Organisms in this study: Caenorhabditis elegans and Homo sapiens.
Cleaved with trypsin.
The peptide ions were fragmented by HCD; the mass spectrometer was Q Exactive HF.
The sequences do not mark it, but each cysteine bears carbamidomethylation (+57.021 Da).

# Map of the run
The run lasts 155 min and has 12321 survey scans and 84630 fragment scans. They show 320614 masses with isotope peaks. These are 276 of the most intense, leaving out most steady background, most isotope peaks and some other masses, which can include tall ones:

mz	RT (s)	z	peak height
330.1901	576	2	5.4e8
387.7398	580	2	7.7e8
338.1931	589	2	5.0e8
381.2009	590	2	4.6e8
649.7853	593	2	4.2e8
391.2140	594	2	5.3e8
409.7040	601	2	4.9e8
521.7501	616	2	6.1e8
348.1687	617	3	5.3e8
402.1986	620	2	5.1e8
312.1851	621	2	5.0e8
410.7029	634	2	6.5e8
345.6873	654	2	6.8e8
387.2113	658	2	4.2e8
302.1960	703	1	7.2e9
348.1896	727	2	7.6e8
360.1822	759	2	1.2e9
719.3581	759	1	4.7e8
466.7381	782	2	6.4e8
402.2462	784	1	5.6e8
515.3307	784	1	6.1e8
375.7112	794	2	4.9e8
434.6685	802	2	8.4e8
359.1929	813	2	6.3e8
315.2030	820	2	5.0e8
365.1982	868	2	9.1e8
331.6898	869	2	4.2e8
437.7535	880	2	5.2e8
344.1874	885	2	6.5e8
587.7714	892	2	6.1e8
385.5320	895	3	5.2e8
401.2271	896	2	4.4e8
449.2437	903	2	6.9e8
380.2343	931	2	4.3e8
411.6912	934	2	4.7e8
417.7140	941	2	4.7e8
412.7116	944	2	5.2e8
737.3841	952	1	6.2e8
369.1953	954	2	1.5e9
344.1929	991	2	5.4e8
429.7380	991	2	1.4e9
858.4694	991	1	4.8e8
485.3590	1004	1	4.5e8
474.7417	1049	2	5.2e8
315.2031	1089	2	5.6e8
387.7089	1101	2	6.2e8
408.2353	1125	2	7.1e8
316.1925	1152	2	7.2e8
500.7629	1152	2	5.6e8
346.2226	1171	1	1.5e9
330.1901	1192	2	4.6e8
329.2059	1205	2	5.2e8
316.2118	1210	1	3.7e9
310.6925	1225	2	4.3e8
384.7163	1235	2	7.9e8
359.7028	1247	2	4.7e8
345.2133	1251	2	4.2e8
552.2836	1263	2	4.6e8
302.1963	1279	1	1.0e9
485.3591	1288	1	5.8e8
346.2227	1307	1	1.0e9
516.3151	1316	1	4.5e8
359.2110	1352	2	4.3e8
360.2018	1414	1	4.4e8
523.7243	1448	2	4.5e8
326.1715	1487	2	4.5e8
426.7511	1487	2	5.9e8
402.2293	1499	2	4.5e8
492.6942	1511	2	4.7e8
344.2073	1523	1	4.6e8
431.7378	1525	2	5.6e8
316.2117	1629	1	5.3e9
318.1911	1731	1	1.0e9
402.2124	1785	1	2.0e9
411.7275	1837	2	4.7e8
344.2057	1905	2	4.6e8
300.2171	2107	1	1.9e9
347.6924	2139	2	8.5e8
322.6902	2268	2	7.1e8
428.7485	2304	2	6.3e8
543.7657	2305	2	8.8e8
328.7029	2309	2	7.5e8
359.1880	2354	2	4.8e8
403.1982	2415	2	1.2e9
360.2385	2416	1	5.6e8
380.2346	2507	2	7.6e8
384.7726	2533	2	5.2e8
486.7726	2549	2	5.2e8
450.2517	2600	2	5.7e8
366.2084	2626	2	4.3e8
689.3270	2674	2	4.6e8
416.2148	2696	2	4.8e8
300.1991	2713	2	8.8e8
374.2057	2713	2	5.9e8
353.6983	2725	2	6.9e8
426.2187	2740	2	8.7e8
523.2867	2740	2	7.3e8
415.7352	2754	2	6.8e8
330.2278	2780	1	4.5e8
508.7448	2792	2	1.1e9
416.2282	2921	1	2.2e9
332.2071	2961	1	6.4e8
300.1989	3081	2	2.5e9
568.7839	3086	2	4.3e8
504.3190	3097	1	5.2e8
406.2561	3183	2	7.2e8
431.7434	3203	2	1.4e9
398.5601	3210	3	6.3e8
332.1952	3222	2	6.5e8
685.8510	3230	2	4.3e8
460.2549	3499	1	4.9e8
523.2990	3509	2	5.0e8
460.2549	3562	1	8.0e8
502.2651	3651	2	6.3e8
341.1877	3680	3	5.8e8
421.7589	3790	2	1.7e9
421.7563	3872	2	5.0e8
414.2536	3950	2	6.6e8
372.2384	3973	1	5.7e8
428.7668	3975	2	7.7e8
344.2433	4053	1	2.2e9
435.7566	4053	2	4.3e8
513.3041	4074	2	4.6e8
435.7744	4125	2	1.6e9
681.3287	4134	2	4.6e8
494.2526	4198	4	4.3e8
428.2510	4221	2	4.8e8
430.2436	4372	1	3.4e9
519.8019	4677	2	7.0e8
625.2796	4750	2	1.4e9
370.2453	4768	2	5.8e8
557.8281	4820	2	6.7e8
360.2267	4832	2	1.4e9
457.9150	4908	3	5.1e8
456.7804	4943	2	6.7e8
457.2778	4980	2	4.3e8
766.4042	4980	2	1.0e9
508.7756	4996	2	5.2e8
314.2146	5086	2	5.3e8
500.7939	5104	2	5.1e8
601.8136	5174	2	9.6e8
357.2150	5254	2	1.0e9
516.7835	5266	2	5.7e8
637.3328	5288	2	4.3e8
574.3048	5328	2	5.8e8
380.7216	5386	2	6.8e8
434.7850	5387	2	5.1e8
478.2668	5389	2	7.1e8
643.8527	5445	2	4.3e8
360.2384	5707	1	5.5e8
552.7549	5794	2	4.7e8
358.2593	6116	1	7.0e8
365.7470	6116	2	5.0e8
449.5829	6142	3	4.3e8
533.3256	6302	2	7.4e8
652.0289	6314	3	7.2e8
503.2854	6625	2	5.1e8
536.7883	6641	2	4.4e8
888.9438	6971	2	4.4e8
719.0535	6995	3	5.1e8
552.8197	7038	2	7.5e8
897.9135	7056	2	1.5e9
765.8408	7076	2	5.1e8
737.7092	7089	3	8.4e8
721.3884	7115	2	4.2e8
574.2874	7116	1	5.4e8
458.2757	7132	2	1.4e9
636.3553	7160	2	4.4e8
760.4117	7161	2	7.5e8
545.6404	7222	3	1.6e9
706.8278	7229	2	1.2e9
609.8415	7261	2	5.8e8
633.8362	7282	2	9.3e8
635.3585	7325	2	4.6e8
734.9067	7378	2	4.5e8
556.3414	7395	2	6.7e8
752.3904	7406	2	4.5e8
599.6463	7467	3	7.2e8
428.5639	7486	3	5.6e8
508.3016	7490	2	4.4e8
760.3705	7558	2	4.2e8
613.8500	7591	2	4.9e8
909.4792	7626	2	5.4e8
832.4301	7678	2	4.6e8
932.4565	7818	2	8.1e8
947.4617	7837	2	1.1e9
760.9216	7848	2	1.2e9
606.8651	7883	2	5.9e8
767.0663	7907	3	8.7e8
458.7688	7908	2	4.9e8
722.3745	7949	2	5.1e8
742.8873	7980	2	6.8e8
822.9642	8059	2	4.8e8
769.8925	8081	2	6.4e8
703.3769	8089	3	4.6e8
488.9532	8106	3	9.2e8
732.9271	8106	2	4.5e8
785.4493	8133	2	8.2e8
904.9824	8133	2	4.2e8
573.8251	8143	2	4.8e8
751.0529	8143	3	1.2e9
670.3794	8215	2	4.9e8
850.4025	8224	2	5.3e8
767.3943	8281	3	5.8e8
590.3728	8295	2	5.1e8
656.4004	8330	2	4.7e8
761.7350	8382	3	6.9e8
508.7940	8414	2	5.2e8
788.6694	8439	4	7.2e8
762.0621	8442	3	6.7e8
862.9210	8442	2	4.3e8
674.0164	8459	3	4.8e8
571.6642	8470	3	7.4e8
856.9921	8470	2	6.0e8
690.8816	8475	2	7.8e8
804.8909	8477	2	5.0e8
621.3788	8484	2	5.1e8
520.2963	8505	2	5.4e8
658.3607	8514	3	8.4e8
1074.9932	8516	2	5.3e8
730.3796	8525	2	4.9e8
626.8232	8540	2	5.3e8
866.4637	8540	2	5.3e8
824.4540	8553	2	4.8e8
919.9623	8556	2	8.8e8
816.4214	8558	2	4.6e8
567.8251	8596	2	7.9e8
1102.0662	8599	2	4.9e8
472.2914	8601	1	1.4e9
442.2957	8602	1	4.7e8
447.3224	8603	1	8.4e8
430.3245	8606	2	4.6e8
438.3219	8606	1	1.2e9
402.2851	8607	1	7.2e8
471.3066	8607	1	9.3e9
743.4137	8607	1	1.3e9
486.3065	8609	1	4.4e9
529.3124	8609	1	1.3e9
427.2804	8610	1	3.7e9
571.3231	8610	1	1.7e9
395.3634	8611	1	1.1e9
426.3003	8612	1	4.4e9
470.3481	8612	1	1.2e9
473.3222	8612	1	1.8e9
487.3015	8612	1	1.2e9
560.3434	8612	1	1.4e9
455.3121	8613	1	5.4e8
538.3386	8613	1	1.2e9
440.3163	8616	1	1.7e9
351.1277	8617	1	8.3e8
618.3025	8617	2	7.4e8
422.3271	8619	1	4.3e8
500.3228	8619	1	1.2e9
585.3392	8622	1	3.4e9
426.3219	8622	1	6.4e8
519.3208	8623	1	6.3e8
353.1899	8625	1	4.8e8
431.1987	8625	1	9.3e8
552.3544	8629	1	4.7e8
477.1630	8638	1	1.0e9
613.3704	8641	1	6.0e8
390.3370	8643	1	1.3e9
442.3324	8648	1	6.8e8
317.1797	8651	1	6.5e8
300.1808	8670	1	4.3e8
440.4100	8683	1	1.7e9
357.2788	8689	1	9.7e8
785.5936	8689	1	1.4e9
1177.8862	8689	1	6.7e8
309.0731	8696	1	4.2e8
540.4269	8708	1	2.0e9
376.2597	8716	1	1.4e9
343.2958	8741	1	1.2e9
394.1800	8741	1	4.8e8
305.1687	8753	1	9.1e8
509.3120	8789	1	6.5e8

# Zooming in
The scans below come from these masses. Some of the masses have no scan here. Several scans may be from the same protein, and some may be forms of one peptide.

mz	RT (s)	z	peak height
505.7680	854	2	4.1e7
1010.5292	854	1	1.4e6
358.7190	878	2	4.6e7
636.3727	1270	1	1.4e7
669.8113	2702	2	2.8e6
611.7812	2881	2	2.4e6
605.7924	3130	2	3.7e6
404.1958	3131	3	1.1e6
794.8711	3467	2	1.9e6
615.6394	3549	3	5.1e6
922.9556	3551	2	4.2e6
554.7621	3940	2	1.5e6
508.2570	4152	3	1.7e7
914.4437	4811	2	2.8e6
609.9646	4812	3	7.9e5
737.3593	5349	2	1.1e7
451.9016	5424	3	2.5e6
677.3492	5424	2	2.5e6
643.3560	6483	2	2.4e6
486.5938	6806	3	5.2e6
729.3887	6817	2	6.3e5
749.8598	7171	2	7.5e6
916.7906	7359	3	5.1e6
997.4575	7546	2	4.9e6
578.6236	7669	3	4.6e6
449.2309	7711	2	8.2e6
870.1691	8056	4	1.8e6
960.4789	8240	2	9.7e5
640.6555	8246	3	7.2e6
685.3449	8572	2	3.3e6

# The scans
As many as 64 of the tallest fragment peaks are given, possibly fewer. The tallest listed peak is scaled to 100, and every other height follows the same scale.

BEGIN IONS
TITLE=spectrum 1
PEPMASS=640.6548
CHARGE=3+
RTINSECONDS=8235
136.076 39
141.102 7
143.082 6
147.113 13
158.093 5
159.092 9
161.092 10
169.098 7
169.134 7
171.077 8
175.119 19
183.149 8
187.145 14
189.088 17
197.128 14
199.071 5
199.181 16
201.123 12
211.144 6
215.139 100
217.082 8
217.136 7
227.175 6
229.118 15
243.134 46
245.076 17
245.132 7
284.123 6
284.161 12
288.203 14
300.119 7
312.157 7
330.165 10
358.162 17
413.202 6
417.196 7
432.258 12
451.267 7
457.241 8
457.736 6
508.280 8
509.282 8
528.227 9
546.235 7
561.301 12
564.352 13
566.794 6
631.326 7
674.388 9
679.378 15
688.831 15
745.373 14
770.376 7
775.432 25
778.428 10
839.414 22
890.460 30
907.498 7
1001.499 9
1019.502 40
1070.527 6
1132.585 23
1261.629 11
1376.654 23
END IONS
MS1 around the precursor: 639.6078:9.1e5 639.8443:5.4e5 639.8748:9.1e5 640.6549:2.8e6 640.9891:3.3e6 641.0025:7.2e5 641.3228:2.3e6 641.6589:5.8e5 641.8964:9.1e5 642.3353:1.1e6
Annotation:
  147.113 y1
  432.258 y3
  561.301 y4
  674.388 y5
  775.432 y6
  890.460 y7
  1019.502 y8
  1132.585 y9
  566.794 y9²⁺
  1261.629 y10
  1376.654 y11
  688.831 y11²⁺
  745.373 y12²⁺
  839.414 y14²⁺
  243.134 b2
  330.165 b3
  1001.499 y8-H2O
  312.157 b3-H2O
  413.202 b4-H2O
  215.139 a2
  161.092 internal-ST-CO
  171.077 internal-ST-H2O
  189.088 internal-ST
  199.071 internal-ES-H2O
  201.123 internal-LD-CO
  217.082 internal-ES
  229.118 internal-LD
  245.076 internal-DE
  358.162 internal-LDE
  417.196 internal-STLD
Likeliest peptide: LESTLDELEDTLEREK (confident)

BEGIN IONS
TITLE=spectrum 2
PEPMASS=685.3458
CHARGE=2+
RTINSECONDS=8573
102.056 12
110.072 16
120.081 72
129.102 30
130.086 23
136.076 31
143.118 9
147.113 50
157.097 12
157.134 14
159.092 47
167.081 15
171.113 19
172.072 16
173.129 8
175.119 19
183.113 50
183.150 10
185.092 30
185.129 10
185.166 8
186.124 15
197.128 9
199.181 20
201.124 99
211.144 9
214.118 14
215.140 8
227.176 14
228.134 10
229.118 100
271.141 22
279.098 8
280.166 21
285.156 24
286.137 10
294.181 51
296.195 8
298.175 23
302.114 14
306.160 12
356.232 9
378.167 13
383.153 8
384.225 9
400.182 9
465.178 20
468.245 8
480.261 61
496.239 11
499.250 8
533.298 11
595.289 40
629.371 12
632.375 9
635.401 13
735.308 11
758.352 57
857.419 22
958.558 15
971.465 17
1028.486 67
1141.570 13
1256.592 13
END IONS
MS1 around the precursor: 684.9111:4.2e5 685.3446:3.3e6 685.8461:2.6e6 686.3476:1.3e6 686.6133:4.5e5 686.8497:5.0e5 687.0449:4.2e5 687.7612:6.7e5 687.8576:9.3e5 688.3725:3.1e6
Annotation:
  147.113 y1
  294.181 y2
  480.261 y3
  595.289 y4
  758.352 y5
  857.419 y6
  971.465 y7
  1028.486 y8
  1141.570 y9
  1256.592 y10
  229.118 b2
  129.102 y1-H2O
  130.086 y1-NH3
  496.239 b5-NH3
  201.124 a2
  143.118 internal-IG-CO
  171.113 internal-IG
  172.072 internal-GN
  186.124 internal-NV-CO
  214.118 internal-NV
  271.141 internal-GNV
  279.098 internal-YD
  285.156 internal-IGN
  286.137 internal-DIG
  302.114 internal-DW
  378.167 internal-VYD
  384.225 internal-IGNV
  400.182 internal-DIGN
  465.178 internal-YDW
  120.081 F immonium
  136.076 Y immonium
  159.092 W immonium
Likeliest peptide: LDIGNVYDWFK (confident)

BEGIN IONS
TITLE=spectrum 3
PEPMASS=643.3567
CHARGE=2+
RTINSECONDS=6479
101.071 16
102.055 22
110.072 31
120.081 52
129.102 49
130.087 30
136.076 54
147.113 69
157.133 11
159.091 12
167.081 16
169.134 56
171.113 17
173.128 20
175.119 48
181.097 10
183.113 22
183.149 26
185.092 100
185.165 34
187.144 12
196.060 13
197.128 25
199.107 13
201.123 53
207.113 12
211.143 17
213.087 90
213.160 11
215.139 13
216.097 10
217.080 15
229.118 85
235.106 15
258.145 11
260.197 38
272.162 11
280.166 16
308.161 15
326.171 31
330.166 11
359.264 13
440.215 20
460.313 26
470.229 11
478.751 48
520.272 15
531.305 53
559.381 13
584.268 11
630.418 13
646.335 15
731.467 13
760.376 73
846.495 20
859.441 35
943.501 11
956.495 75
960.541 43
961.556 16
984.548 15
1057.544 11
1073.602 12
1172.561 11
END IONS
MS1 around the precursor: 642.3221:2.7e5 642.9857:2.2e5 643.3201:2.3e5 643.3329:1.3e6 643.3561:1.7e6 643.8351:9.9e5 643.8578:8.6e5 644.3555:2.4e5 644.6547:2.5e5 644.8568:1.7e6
Annotation:
  147.113 y1
  260.197 y2
  359.264 y3
  460.313 y4
  559.381 y5
  630.418 y6
  731.467 y7
  846.495 y8
  960.541 y9
  213.087 b2
  326.171 b3
  440.215 b4
  129.102 y1-H2O
  130.087 y1-NH3
  943.501 y9-NH3
  308.161 b3-H2O
  185.092 a2
  272.162 internal-TAV
Likeliest peptide: DPLNDTAVTVLK (confident)

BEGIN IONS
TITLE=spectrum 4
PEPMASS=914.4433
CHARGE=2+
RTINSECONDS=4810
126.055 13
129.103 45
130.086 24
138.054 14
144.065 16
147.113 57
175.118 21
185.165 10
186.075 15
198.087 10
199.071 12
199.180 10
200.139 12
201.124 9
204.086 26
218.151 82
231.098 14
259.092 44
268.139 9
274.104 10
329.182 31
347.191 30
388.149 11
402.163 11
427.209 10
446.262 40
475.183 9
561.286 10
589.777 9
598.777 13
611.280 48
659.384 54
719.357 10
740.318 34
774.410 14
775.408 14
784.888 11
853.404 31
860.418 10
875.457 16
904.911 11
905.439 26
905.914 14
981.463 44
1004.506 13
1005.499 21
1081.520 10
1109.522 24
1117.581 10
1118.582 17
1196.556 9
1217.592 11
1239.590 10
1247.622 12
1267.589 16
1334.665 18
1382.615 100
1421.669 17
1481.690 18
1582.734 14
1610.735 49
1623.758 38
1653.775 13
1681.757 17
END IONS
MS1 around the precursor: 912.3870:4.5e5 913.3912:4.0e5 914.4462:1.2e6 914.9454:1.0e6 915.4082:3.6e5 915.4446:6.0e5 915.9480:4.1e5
Annotation:
  147.113 y1
  218.151 y2
  347.191 y3
  446.262 y4
  561.286 y5
  719.357 y7
  1217.592 y11
  268.139 b2
  611.280 b5
  740.318 b6
  853.404 b7
  981.463 b8
  1109.522 b9
  1196.556 b10
  598.777 b10²⁺
  1267.589 b11
  1382.615 b12
  1481.690 b13
  1610.735 b14
  1681.757 b15
  129.103 y1-H2O
  130.086 y1-NH3
  200.139 y2-H2O
  201.124 y2-NH3
  329.182 y3-H2O
  589.777 b10-H2O²⁺
  1081.520 a9
  1239.590 a11
  1582.734 a14
  1653.775 a15
  905.439 parent-H2O²⁺
  905.914 parent-NH3²⁺
  274.104 internal-SAD
  402.163 internal-QSAD
Likeliest peptide: (pyro)-QREVDELQQSADVEAK (confident)

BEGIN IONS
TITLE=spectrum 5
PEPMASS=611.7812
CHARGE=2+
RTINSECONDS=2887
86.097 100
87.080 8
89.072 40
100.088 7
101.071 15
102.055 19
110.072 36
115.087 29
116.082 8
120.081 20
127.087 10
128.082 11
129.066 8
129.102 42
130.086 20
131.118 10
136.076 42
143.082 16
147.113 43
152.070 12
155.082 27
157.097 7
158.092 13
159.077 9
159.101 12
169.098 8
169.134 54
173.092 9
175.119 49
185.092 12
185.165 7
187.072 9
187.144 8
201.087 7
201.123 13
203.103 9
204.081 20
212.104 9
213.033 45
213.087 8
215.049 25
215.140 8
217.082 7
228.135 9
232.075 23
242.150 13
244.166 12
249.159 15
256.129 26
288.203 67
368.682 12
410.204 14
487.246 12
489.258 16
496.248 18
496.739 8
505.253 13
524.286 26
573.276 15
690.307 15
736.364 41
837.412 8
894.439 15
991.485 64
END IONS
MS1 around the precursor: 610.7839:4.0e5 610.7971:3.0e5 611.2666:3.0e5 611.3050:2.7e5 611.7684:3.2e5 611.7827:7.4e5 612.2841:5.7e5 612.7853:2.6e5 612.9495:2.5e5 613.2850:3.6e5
Annotation:
  175.119 y1
  524.286 y4
  736.364 y6
  368.682 y6²⁺
  837.412 y7
  894.439 y8
  991.485 y9
  496.248 y9²⁺
  232.075 b2
  158.092 y1-NH3
  410.204 y7-H2O²⁺
  487.246 y9-H2O²⁺
  204.081 a2
  256.129 internal-PGT
  136.076 Y immonium
Likeliest peptide: ACPGTPDSYVR (confident)

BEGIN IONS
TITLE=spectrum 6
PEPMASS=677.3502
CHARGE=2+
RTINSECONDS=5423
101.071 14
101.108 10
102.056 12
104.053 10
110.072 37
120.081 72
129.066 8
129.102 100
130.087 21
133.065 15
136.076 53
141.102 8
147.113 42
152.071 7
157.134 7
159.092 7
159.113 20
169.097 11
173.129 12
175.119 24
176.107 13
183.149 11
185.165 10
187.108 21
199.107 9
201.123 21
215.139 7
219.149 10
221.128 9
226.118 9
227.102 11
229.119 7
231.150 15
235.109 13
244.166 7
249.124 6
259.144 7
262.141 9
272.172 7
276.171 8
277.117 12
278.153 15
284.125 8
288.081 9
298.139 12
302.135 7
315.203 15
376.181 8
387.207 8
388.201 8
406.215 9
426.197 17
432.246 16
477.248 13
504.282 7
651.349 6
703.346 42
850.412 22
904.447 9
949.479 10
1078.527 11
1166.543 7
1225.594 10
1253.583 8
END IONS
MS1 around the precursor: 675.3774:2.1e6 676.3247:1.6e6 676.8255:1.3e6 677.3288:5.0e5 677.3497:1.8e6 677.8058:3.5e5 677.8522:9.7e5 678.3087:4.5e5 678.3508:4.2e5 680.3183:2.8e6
Annotation:
  147.113 y1
  278.153 y2
  406.215 y3
  477.248 y4
  703.346 y6
  850.412 y7
  949.479 y8
  1078.527 y9
  1225.594 y10
  276.171 b2
  504.282 b4
  651.349 b5
  129.102 y1-H2O
  130.087 y1-NH3
  388.201 y3-H2O
  259.144 b2-NH3
  387.207 b3-H2O
  101.108 a1
  298.139 internal-PEA
  426.197 internal-PEAQ
  101.071 Q immonium
  102.056 E immonium
  104.053 M immonium
  120.081 F immonium
Likeliest peptide: KFEVFPEAQMK (confident)

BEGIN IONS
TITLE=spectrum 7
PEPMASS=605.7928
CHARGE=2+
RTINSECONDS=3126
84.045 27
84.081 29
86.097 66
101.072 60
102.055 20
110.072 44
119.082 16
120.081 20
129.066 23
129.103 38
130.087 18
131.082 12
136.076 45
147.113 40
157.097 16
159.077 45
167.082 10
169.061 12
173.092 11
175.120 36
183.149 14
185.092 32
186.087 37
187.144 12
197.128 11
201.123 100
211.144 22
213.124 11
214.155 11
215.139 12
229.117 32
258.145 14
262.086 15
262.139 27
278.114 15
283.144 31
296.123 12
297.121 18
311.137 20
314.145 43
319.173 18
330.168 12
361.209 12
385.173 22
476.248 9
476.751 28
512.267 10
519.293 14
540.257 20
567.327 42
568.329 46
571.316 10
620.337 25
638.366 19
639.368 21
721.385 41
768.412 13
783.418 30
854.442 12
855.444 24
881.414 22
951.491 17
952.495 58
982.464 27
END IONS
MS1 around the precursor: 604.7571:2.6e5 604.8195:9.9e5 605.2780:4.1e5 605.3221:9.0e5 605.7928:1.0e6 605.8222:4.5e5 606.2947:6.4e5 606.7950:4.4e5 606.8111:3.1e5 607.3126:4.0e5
Annotation:
  175.120 y1
  319.173 y3
  519.293 y5
  620.337 y6
  721.385 y7
  881.414 y8
  982.464 y9
  229.117 b2
  330.168 b3
  201.123 a2
  258.145 internal-SIG
  86.097 L/I immonium
Likeliest peptide: DITCTTSIGSR (confident)

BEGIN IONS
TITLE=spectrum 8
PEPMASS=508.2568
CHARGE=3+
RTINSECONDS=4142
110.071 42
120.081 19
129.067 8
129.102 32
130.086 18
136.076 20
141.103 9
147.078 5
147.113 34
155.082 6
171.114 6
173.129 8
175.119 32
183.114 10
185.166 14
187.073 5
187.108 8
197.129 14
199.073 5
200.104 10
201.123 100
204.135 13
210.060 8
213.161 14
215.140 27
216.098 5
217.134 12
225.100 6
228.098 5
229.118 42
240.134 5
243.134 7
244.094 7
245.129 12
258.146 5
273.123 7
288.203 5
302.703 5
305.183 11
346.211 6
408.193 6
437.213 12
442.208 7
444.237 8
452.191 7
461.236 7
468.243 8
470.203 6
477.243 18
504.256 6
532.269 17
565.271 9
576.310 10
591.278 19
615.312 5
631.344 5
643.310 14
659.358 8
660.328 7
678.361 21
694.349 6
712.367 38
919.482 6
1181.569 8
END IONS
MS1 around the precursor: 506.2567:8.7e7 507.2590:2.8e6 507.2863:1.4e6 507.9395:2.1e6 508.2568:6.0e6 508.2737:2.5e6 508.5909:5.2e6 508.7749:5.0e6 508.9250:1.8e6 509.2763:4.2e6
Annotation: none
Likeliest peptide: no peptide assigned

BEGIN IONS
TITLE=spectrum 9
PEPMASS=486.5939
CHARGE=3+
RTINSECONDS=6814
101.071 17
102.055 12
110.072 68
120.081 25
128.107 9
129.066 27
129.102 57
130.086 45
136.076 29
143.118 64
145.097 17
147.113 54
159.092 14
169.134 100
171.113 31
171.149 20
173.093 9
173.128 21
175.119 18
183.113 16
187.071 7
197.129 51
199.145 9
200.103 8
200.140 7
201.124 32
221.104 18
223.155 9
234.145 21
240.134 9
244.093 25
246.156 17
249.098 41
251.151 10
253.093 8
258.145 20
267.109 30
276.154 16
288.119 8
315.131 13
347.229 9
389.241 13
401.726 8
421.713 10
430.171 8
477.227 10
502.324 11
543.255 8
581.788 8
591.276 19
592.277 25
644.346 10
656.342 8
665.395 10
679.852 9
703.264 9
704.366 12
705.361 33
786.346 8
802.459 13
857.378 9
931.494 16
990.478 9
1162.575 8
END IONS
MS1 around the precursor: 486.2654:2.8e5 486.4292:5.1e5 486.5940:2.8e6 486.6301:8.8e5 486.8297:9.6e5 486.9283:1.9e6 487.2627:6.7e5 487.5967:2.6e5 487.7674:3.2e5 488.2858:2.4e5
Annotation:
  147.113 y1
  276.154 y2
  389.241 y3
  502.324 y4
  665.395 y5
  802.459 y6
  401.726 y6²⁺
  931.494 y7
  679.852 y12²⁺
  171.113 b2
  656.342 b12²⁺
  129.102 y1-H2O
  130.086 y1-NH3
  258.145 y2-H2O
  143.118 a2
  200.140 a3
  200.103 internal-AGA
  244.093 internal-GAD
  315.131 internal-AGAD
  430.171 internal-EHY
  543.255 internal-IEHY
  102.055 E immonium
  110.072 H immonium
  136.076 Y immonium
Likeliest peptide: VAGADIEHYLLEK (confident)

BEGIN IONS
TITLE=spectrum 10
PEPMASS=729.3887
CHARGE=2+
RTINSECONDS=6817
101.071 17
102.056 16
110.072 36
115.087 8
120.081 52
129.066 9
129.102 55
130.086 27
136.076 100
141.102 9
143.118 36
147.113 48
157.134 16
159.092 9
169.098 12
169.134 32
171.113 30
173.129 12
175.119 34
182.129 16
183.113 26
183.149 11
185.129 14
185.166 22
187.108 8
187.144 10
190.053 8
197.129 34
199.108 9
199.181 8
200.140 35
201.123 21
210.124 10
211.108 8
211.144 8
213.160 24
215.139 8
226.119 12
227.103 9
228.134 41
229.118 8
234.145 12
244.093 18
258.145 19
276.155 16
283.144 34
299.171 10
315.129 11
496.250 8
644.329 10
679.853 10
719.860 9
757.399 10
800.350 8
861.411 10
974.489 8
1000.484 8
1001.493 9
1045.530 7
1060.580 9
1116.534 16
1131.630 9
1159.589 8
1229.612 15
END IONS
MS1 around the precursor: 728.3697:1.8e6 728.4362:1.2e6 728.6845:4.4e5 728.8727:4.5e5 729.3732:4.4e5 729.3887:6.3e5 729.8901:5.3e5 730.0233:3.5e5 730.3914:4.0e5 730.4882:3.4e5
Same neutral mass as scan 9, in a different charge state and at about the same time. Recurring here: that scan's b2, y1, y2 and y12²⁺.
Annotation:
  147.113 y1
  276.155 y2
  1159.589 y9
  644.329 y11²⁺
  679.853 y12²⁺
  171.113 b2
  228.134 b3
  299.171 b4
  129.102 y1-H2O
  130.086 y1-NH3
  258.145 y2-H2O
  210.124 b3-H2O
  143.118 a2
  200.140 a3
  244.093 internal-GAD
  315.129 internal-AGAD
  102.056 E immonium
  110.072 H immonium
  136.076 Y immonium
Likeliest peptide: VAGADIEHYLLEK (confident)

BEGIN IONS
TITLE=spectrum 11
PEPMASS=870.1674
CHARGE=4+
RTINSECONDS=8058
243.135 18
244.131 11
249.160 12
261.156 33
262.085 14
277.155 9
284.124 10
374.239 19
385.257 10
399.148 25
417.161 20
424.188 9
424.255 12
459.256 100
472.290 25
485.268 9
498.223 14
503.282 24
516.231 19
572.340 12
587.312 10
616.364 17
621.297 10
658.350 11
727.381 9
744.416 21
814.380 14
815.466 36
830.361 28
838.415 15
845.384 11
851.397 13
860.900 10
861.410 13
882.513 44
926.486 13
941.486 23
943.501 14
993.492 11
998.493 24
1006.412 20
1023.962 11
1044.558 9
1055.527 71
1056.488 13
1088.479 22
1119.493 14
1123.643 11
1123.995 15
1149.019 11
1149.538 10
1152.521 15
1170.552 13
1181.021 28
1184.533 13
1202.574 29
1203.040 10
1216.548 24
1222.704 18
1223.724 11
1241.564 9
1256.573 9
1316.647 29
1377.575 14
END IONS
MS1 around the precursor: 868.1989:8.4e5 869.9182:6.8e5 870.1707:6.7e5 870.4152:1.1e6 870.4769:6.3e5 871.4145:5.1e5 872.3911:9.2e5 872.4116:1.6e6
Annotation:
  261.156 y2
  374.239 y3
  503.282 y4
  616.364 y5
  744.416 y6
  815.466 y7
  1044.558 y9
  993.492 y19²⁺
  1006.412 b8
  1119.493 b9
  1377.575 b11
  1023.962 b17²⁺
  1088.479 b18²⁺
  1123.995 b19²⁺
  1152.521 b20²⁺
  1181.021 b21²⁺
  1216.548 b22²⁺
  244.131 y2-NH3
  485.268 y4-H2O
  926.486 y8-NH3
  1170.552 y22-NH3²⁺
  1184.533 b10-CH4SO
Likeliest peptide: ARNEMQM(ox)ELEELGDRLDEAGGATQAQIELNK selected as M+2 (possible) / ARNEM(ox)QMELEELGDRLDEAGGATQAQIELNK selected as M+2 (possible)
Too few site-determining ions to place the modification firmly.

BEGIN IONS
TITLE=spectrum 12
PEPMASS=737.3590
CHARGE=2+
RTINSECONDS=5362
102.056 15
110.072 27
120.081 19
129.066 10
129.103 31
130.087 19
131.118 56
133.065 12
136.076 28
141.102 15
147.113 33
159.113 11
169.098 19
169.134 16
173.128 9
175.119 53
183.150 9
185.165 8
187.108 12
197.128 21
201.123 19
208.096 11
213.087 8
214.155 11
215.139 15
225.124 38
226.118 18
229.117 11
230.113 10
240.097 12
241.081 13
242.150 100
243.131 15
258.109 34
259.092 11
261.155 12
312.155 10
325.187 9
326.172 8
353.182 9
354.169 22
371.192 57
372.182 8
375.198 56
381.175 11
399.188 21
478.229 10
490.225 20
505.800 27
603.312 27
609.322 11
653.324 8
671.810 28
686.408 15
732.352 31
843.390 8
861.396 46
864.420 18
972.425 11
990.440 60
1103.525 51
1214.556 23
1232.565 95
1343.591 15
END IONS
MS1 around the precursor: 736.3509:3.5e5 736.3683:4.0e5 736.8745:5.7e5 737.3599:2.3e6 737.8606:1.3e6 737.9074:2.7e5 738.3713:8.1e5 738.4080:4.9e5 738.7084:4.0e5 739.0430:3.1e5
Annotation:
  175.119 y1
  375.198 y3
  490.225 y4
  603.312 y5
  732.352 y6
  861.396 y7
  990.440 y8
  1103.525 y9
  1232.565 y10
  242.150 b2
  371.192 b3
  843.390 y7-H2O
  972.425 y8-H2O
  1214.556 y10-H2O
  1343.591 y11-NH3
  671.810 y11-H2O²⁺
  225.124 b2-NH3
  353.182 b3-H2O
  354.169 b3-NH3
  214.155 a2
  201.123 internal-LD-CO
  229.117 internal-LD
  230.113 internal-QE-CO
  240.097 internal-QE-H2O
  241.081 internal-EE-H2O
  258.109 internal-QE
  259.092 internal-EE
  102.056 E immonium
Likeliest peptide: IQELEEELDAER (confident)

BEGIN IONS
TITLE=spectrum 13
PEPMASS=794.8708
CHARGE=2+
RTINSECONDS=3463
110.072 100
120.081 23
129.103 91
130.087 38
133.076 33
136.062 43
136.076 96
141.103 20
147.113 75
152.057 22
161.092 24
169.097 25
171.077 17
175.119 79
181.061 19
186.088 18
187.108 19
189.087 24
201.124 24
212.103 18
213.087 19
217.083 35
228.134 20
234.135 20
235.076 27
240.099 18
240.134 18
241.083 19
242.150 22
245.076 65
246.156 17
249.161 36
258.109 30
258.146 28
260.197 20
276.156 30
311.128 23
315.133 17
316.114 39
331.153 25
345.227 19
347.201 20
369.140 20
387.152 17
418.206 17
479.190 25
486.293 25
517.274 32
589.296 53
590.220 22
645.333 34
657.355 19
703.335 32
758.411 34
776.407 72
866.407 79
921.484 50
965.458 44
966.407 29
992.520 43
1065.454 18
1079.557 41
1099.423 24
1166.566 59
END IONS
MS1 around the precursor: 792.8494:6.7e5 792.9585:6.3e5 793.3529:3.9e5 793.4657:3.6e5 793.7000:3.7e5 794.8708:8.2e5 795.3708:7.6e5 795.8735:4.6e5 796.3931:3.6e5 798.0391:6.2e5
Annotation:
  175.119 y1
  246.156 y2
  345.227 y3
  517.274 y5
  645.333 y6
  758.411 y7
  921.484 y8
  992.520 y9
  1079.557 y10
  1166.566 y11
  189.087 b2
  171.077 b2-H2O
  258.109 b3-H2O
  161.092 a2
  136.076 Y immonium
Likeliest peptide: TSSM(ox)SSAYLQGDVAR (confident)

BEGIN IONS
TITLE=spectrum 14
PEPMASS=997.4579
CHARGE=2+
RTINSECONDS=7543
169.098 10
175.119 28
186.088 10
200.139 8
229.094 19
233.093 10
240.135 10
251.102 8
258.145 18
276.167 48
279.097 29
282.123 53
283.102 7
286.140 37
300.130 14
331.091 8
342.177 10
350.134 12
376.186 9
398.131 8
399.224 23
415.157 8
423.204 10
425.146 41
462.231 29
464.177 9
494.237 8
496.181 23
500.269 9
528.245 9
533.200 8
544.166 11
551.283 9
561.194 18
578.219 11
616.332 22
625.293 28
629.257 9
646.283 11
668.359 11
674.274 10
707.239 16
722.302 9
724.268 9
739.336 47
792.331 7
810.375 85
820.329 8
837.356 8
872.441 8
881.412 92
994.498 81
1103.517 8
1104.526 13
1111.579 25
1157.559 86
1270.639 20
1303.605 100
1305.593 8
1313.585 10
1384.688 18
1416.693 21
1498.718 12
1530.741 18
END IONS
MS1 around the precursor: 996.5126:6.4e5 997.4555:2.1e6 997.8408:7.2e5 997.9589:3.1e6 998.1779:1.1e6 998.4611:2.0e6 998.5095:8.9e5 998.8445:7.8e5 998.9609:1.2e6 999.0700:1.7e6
Annotation: none
Likeliest peptide: no peptide assigned

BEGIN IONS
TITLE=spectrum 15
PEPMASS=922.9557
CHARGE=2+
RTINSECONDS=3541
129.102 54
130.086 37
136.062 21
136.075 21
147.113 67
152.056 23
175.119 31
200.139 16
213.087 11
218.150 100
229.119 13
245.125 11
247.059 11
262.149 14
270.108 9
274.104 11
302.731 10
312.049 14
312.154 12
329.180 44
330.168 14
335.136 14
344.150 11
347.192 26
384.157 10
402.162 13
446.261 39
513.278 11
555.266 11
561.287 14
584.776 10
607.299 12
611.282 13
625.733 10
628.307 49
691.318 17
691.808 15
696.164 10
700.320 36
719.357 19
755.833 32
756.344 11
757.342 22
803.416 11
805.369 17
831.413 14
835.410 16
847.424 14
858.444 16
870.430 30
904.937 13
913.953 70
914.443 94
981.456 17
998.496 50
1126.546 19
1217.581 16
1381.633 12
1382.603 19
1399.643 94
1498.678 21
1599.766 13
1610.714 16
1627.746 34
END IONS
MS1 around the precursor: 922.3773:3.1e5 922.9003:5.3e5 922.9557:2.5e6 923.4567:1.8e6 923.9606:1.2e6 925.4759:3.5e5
Against scan 4, this peptide measures about 17.02 Da heavier. Shared peaks include that scan's y1, y2, y3, y4, y5 and y7. Shifted by that mass: that scan's b5 to 628.307, b6 to 757.342, b7 to 870.430, b8 to 998.496, b9 to 1126.546.
Annotation:
  147.113 y1
  218.150 y2
  347.192 y3
  446.261 y4
  561.287 y5
  719.357 y7
  847.424 y8
  513.278 b4
  628.307 b5
  757.342 b6
  870.430 b7
  998.496 b8
  1126.546 b9
  607.299 b10²⁺
  1399.643 b12
  700.320 b12²⁺
  1627.746 b14
  129.102 y1-H2O
  130.086 y1-NH3
  200.139 y2-H2O
  329.180 y3-H2O
  330.168 y3-NH3
  611.282 b5-NH3
  981.456 b8-NH3
  555.266 b9-NH3²⁺
  1381.633 b12-H2O
  1382.603 b12-NH3
  691.318 b12-H2O²⁺
  691.808 b12-NH3²⁺
  1610.714 b14-NH3
  805.369 b14-H2O²⁺
  1599.766 a14
  913.953 parent-H2O²⁺
  914.443 parent-NH3²⁺
  229.119 internal-EV
  274.104 internal-SAD
  402.162 internal-QSAD
Likeliest peptide: QREVDELQQSADVEAK (confident)

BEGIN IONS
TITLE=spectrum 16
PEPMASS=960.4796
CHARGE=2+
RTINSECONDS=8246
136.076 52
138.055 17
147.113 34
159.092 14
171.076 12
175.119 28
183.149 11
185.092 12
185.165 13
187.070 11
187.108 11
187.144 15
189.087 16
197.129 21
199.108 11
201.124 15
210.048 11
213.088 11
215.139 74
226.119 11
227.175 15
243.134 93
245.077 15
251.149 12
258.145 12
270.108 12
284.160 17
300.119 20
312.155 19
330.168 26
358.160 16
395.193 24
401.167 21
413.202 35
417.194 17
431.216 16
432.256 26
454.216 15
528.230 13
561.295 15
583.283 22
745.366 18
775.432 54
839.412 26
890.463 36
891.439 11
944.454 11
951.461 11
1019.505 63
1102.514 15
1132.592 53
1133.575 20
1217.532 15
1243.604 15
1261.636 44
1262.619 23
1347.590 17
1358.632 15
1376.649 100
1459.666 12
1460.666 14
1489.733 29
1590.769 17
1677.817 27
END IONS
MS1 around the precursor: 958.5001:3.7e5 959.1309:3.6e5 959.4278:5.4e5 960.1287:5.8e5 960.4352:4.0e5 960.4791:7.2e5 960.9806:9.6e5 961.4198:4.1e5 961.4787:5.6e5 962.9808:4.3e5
The same neutral mass as scan 1, at another charge and at about the same time. Recurring here: that scan's y6, y7, y8, y9, y10, y11, y12²⁺ and y14²⁺.
Annotation:
  147.113 y1
  432.256 y3
  561.295 y4
  775.432 y6
  890.463 y7
  1019.505 y8
  1132.592 y9
  1261.636 y10
  1376.649 y11
  1489.733 y12
  745.366 y12²⁺
  1590.769 y13
  1677.817 y14
  839.412 y14²⁺
  243.134 b2
  330.168 b3
  431.216 b4
  258.145 y2-H2O
  1243.604 y10-H2O
  1358.632 y11-H2O
  312.155 b3-H2O
  413.202 b4-H2O
  215.139 a2
  951.461 parent-H2O²⁺
  171.076 internal-ST-H2O
  189.087 internal-ST
  245.077 internal-DE
  358.160 internal-LDE
Likeliest peptide: LESTLDELEDTLEREK (confident)

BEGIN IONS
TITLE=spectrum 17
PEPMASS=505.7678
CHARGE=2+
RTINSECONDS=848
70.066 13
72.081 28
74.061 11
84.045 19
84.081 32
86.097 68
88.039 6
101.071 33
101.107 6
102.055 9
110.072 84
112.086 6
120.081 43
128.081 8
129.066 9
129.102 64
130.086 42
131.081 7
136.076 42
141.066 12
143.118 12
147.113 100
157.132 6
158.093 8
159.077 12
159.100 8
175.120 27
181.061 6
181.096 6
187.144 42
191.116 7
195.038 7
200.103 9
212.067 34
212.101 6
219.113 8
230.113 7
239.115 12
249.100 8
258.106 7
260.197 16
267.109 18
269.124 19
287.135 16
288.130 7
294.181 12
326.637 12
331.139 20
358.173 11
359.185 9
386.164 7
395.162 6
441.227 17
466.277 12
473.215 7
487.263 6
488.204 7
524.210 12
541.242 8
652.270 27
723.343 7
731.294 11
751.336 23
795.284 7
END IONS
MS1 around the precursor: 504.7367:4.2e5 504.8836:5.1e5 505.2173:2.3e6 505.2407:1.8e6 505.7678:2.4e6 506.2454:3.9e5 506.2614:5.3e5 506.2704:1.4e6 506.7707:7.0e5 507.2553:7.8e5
Annotation:
  147.113 y1
  260.197 y2
  267.109 b2
  524.210 b4
  652.270 b5
  326.637 b5²⁺
  751.336 b6
  129.102 y1-H2O
  130.086 y1-NH3
  249.100 b2-H2O
  239.115 a2
  723.343 a6
  386.164 internal-QEQ
  72.081 V immonium
  84.045 E-H2O immonium
  84.081 K-NH3 immonium
  86.097 L/I immonium
  101.071 Q immonium
  101.107 K immonium
  102.055 E immonium
  110.072 H immonium
Likeliest peptide: HEQEQVIK (confident)

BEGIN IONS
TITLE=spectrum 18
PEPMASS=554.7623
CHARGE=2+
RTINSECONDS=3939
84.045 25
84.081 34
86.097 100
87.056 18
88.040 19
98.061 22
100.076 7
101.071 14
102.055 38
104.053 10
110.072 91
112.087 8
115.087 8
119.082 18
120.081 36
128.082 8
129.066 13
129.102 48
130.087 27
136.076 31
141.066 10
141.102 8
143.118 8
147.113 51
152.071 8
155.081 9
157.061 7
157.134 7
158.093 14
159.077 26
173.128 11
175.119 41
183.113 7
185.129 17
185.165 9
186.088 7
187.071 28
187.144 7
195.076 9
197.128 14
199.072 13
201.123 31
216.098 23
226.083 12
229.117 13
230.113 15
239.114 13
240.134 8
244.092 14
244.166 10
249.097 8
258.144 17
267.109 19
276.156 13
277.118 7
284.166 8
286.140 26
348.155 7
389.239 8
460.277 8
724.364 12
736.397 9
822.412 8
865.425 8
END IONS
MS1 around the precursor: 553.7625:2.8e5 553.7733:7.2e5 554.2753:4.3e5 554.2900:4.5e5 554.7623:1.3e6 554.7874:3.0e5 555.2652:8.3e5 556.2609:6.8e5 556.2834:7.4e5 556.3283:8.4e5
Annotation:
  147.113 y1
  276.156 y2
  389.239 y3
  460.277 y4
  736.397 y6
  865.425 y7
  244.092 b2
  129.102 y1-H2O
  130.087 y1-NH3
  258.144 y2-H2O
  226.083 b2-H2O
  87.056 a1
  216.098 a2
  348.155 internal-FEA
  84.045 E-H2O immonium
  84.081 K-NH3 immonium
  86.097 L/I immonium
  102.055 E immonium
  120.081 F immonium
Likeliest peptide: NEEFEALEK (confident)

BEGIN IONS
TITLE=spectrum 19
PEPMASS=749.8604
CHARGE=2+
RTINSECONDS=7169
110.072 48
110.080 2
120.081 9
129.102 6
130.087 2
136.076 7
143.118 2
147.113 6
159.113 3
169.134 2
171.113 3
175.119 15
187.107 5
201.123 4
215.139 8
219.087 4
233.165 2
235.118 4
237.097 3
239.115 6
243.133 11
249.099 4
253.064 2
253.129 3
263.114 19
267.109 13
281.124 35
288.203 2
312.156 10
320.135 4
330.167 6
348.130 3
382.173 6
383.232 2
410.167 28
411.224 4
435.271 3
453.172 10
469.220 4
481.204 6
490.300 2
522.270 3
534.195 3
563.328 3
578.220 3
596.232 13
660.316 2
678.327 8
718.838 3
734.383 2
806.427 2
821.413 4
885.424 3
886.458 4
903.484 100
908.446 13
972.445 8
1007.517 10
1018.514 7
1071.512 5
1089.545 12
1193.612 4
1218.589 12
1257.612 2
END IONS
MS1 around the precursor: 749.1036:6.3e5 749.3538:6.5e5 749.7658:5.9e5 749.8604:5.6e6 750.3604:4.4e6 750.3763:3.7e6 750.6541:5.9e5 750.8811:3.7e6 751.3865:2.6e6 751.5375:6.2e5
Annotation:
  175.119 y1
  288.203 y2
  435.271 y3
  563.328 y4
  806.427 y6
  903.484 y7
  1018.514 y8
  1089.545 y9
  1218.589 y10
  678.327 y11²⁺
  281.124 b2
  410.167 b3
  481.204 b4
  596.232 b5
  886.458 y7-NH3
  263.114 b2-H2O
  578.220 b5-H2O
  253.129 a2
  382.173 a3
  239.115 internal-HE-CO
  249.099 internal-HE-H2O
  267.109 internal-HE
  453.172 internal-HEAD
  469.220 internal-PGWQ
  110.072 H immonium
  120.081 F immonium
Likeliest peptide: (ac)-THEADPGWQFLR (confident)
Apparently also in the isolation window: LESVVSSFESIM(ox)R (2+), giving b2 243.133, b3 330.167, y4 522.270, y8 972.445, y9 1071.512, y11 1257.612

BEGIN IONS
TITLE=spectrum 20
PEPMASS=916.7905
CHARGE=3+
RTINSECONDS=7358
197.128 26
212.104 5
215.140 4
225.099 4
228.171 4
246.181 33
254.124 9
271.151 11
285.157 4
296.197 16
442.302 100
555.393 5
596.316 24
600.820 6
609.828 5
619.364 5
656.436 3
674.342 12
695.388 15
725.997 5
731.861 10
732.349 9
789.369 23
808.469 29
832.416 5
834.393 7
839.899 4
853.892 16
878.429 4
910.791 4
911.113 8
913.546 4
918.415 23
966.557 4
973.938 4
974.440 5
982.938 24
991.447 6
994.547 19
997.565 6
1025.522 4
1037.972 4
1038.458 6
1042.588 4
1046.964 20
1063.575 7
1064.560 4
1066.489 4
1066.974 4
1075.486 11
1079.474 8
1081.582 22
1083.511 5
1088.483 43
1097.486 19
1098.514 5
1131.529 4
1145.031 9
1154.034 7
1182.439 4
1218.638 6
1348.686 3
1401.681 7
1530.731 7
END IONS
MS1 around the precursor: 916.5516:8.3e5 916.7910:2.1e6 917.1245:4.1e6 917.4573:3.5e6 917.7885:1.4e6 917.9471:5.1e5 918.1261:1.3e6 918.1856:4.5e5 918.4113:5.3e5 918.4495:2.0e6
Annotation:
  246.181 y2
  442.302 y4
  555.393 y5
  656.436 y6
  913.546 y8
  1042.588 y9
  1401.681 y12
  1530.731 y13
  834.393 y14²⁺
  271.151 b2
  596.316 b5
  695.388 b6
  808.469 b7
  994.547 b8
  1081.582 b9
  1218.638 b10
  609.828 b10²⁺
  674.342 b11²⁺
  731.861 b12²⁺
  789.369 b13²⁺
  853.892 b14²⁺
  918.415 b15²⁺
  982.938 b16²⁺
  1046.964 b17²⁺
  1097.486 b18²⁺
  1154.034 b19²⁺
  228.171 y2-H2O
  254.124 b2-NH3
  1063.575 b9-H2O
  1064.560 b9-NH3
  600.820 b10-H2O²⁺
  973.938 b16-H2O²⁺
  1037.972 b17-H2O²⁺
  1038.458 b17-NH3²⁺
  1088.483 b18-H2O²⁺
  1145.031 b19-H2O²⁺
  966.557 a8
  910.791 parent-H2O³⁺
  911.113 parent-NH3³⁺
  197.128 internal-PV
  215.140 internal-TI
  225.099 internal-SH
  296.197 internal-PVV
  974.440 b16-H2O²⁺ M+1
Likeliest peptide: NRPIDVIWSHEDDEEEQTIPVVK (confident)

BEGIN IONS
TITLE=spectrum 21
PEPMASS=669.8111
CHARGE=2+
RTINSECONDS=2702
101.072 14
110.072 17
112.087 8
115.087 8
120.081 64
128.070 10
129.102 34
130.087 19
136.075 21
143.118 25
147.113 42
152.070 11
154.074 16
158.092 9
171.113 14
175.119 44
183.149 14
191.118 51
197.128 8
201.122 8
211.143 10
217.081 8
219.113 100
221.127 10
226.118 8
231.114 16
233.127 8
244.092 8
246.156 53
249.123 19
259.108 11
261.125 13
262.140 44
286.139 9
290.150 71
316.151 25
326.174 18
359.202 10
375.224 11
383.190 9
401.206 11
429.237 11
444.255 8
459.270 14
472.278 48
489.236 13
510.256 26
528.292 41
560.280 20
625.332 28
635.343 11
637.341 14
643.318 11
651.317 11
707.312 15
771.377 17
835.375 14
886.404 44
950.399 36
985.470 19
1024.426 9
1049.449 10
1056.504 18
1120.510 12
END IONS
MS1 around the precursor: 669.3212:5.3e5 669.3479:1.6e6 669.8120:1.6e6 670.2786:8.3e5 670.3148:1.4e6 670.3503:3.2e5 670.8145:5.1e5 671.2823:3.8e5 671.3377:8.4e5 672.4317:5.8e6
Annotation:
  175.119 y1
  246.156 y2
  489.236 y4
  560.280 y5
  707.312 y6
  835.375 y7
  950.399 y8
  1120.510 y10
  219.113 b2
  290.150 b3
  158.092 y1-NH3
  643.318 y6-CH4SO
  771.377 y7-CH4SO
  886.404 y8-CH4SO
  985.470 y9-CH4SO
  1056.504 y10-CH4SO
  191.118 a2
  286.139 internal-AVD
  101.072 Q immonium
  112.087 R-NH3 immonium
  120.081 F immonium
Likeliest peptide: FAAVDQM(ox)AQDAR (confident)

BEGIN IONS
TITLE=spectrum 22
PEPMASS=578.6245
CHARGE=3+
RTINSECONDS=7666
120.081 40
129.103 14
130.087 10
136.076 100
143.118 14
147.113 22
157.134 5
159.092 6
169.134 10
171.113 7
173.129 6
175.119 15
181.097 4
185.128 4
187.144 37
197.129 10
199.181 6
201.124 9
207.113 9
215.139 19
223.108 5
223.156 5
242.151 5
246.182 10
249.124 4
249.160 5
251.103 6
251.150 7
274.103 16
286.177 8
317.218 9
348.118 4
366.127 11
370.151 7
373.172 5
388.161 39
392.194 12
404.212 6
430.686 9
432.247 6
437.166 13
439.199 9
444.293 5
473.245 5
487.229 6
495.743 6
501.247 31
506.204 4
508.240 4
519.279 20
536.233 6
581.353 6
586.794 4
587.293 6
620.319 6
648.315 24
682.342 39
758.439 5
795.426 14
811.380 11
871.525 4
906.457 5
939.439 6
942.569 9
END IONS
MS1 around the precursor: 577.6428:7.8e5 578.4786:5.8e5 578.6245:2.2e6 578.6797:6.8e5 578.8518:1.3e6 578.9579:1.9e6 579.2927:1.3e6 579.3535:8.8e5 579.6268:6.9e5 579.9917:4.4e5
Annotation:
  147.113 y1
  246.182 y2
  317.218 y3
  432.247 y4
  519.279 y5
  682.342 y6
  795.426 y7
  251.103 b2
  388.161 b3
  501.247 b4
  648.315 b5
  811.380 b6
  939.439 b7
  129.103 y1-H2O
  130.087 y1-NH3
  906.457 y8-NH3
  370.151 b3-H2O
  223.108 a2
  620.319 a5
  143.118 internal-AV-CO
  171.113 internal-AV
  223.156 internal-HI-CO
  242.151 internal-QI
  251.150 internal-HI
  274.103 internal-SDA
  373.172 internal-SDAV
  437.166 internal-YSDA
  439.199 internal-FYQ
  120.081 F immonium
  136.076 Y immonium
Likeliest peptide: SYHIFYQIYSDAVK (confident)

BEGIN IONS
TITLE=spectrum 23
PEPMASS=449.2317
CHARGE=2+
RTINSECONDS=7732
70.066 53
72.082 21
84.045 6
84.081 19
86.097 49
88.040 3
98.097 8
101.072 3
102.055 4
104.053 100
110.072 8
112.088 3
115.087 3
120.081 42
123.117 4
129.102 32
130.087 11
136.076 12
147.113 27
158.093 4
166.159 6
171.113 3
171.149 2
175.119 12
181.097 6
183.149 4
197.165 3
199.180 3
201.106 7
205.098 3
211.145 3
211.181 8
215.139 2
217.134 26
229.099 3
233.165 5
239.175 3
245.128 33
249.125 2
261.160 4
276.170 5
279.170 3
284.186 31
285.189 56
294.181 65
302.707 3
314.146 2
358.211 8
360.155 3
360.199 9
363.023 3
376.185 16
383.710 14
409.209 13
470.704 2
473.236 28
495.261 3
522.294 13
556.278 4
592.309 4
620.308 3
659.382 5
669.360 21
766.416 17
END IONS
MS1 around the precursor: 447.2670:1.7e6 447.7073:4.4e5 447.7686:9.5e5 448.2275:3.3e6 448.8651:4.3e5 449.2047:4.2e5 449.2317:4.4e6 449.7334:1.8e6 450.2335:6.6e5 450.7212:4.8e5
Annotation:
  147.113 y1
  294.181 y2
  409.209 y3
  522.294 y4
  669.360 y5
  766.416 y6
  383.710 y6²⁺
  229.099 b2
  129.102 y1-H2O
  130.087 y1-NH3
  276.170 y2-H2O
  201.106 a2
  217.134 internal-PF-CO
  233.165 internal-FL-CO
  245.128 internal-PF
  261.160 internal-FL
  358.211 internal-PFL
  376.185 internal-FLD
  473.236 internal-PFLD
  620.308 internal-PFLDF
  70.066 P immonium
  84.081 K-NH3 immonium
  86.097 L/I immonium
  88.040 D immonium
  104.053 M immonium
  120.081 F immonium
Likeliest peptide: MPFLDFK (probable)

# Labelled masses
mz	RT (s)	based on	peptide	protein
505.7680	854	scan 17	HEQEQVIK	myo-5
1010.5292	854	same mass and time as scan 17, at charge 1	HEQEQVIK	myo-5
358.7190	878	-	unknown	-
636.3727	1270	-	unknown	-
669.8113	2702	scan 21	FAAVDQM(ox)AQDAR	Uncharacterized protein (Q8MQ73)
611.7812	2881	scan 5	ACPGTPDSYVR	F54D1.6
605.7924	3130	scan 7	DITCTTSIGSR	F54D1.6
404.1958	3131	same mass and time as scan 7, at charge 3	DITCTTSIGSR	F54D1.6
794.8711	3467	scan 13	TSSM(ox)SSAYLQGDVAR	F54D1.6
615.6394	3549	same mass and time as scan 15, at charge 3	QREVDELQQSADVEAK	myo-5
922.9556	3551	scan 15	QREVDELQQSADVEAK	myo-5
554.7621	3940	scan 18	NEEFEALEK	myo-5
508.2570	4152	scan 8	unknown	-
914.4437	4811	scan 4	(pyro)-QREVDELQQSADVEAK	myo-5
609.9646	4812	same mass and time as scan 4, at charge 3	(pyro)-QREVDELQQSADVEAK	myo-5
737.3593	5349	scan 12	IQELEEELDAER	myo-5
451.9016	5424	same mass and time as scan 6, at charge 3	KFEVFPEAQMK	F54D1.6
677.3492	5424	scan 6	KFEVFPEAQMK	F54D1.6
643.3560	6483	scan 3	DPLNDTAVTVLK	myo-5
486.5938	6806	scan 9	VAGADIEHYLLEK	myo-5
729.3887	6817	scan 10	VAGADIEHYLLEK	myo-5
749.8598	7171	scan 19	(ac)-THEADPGWQFLR	myo-5
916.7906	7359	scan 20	NRPIDVIWSHEDDEEEQTIPVVK	Uncharacterized protein (Q8MQ73)
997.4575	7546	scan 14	unknown	-
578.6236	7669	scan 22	SYHIFYQIYSDAVK	myo-5
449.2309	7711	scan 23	MPFLDFK	myo-5
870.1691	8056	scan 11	ARNEMQM(ox)ELEELGDRLDEAGGATQAQIELNK selected as M+2 (site uncertain)	myo-5
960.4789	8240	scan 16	LESTLDELEDTLEREK	myo-5
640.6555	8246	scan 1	LESTLDELEDTLEREK	myo-5
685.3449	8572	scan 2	LDIGNVYDWFK	F54D1.6

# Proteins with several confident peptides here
- Scans 1, 3, 4, 9, 10, 11, 12, 15, 16, 17, 18, 19, 22 and 23: 11 peptides of MYOsin heavy chain structural genes (myo-5, Q21000). These scans cover residues 2-13, 256-268, 280-293, 599-610, 721-727, 856-864, 1037-1052, 1084-1091, 1125-1136, 1145-1175 and 1235-1250 of its 1974 residues.
- Scans 2, 5, 6, 7 and 13: 5 peptides of Uncharacterized protein F54D1.6 (F54D1.6, Q20762). These scans cover residues 193-203, 457-467, 695-705, 1113-1123 and 1251-1265 of its 1423 residues.
- Scans 20 and 21: 2 peptides of Uncharacterized protein (CELE_F18C5.10, Q8MQ73). These scans cover residues 14-36 and 76-87 of its 292 residues.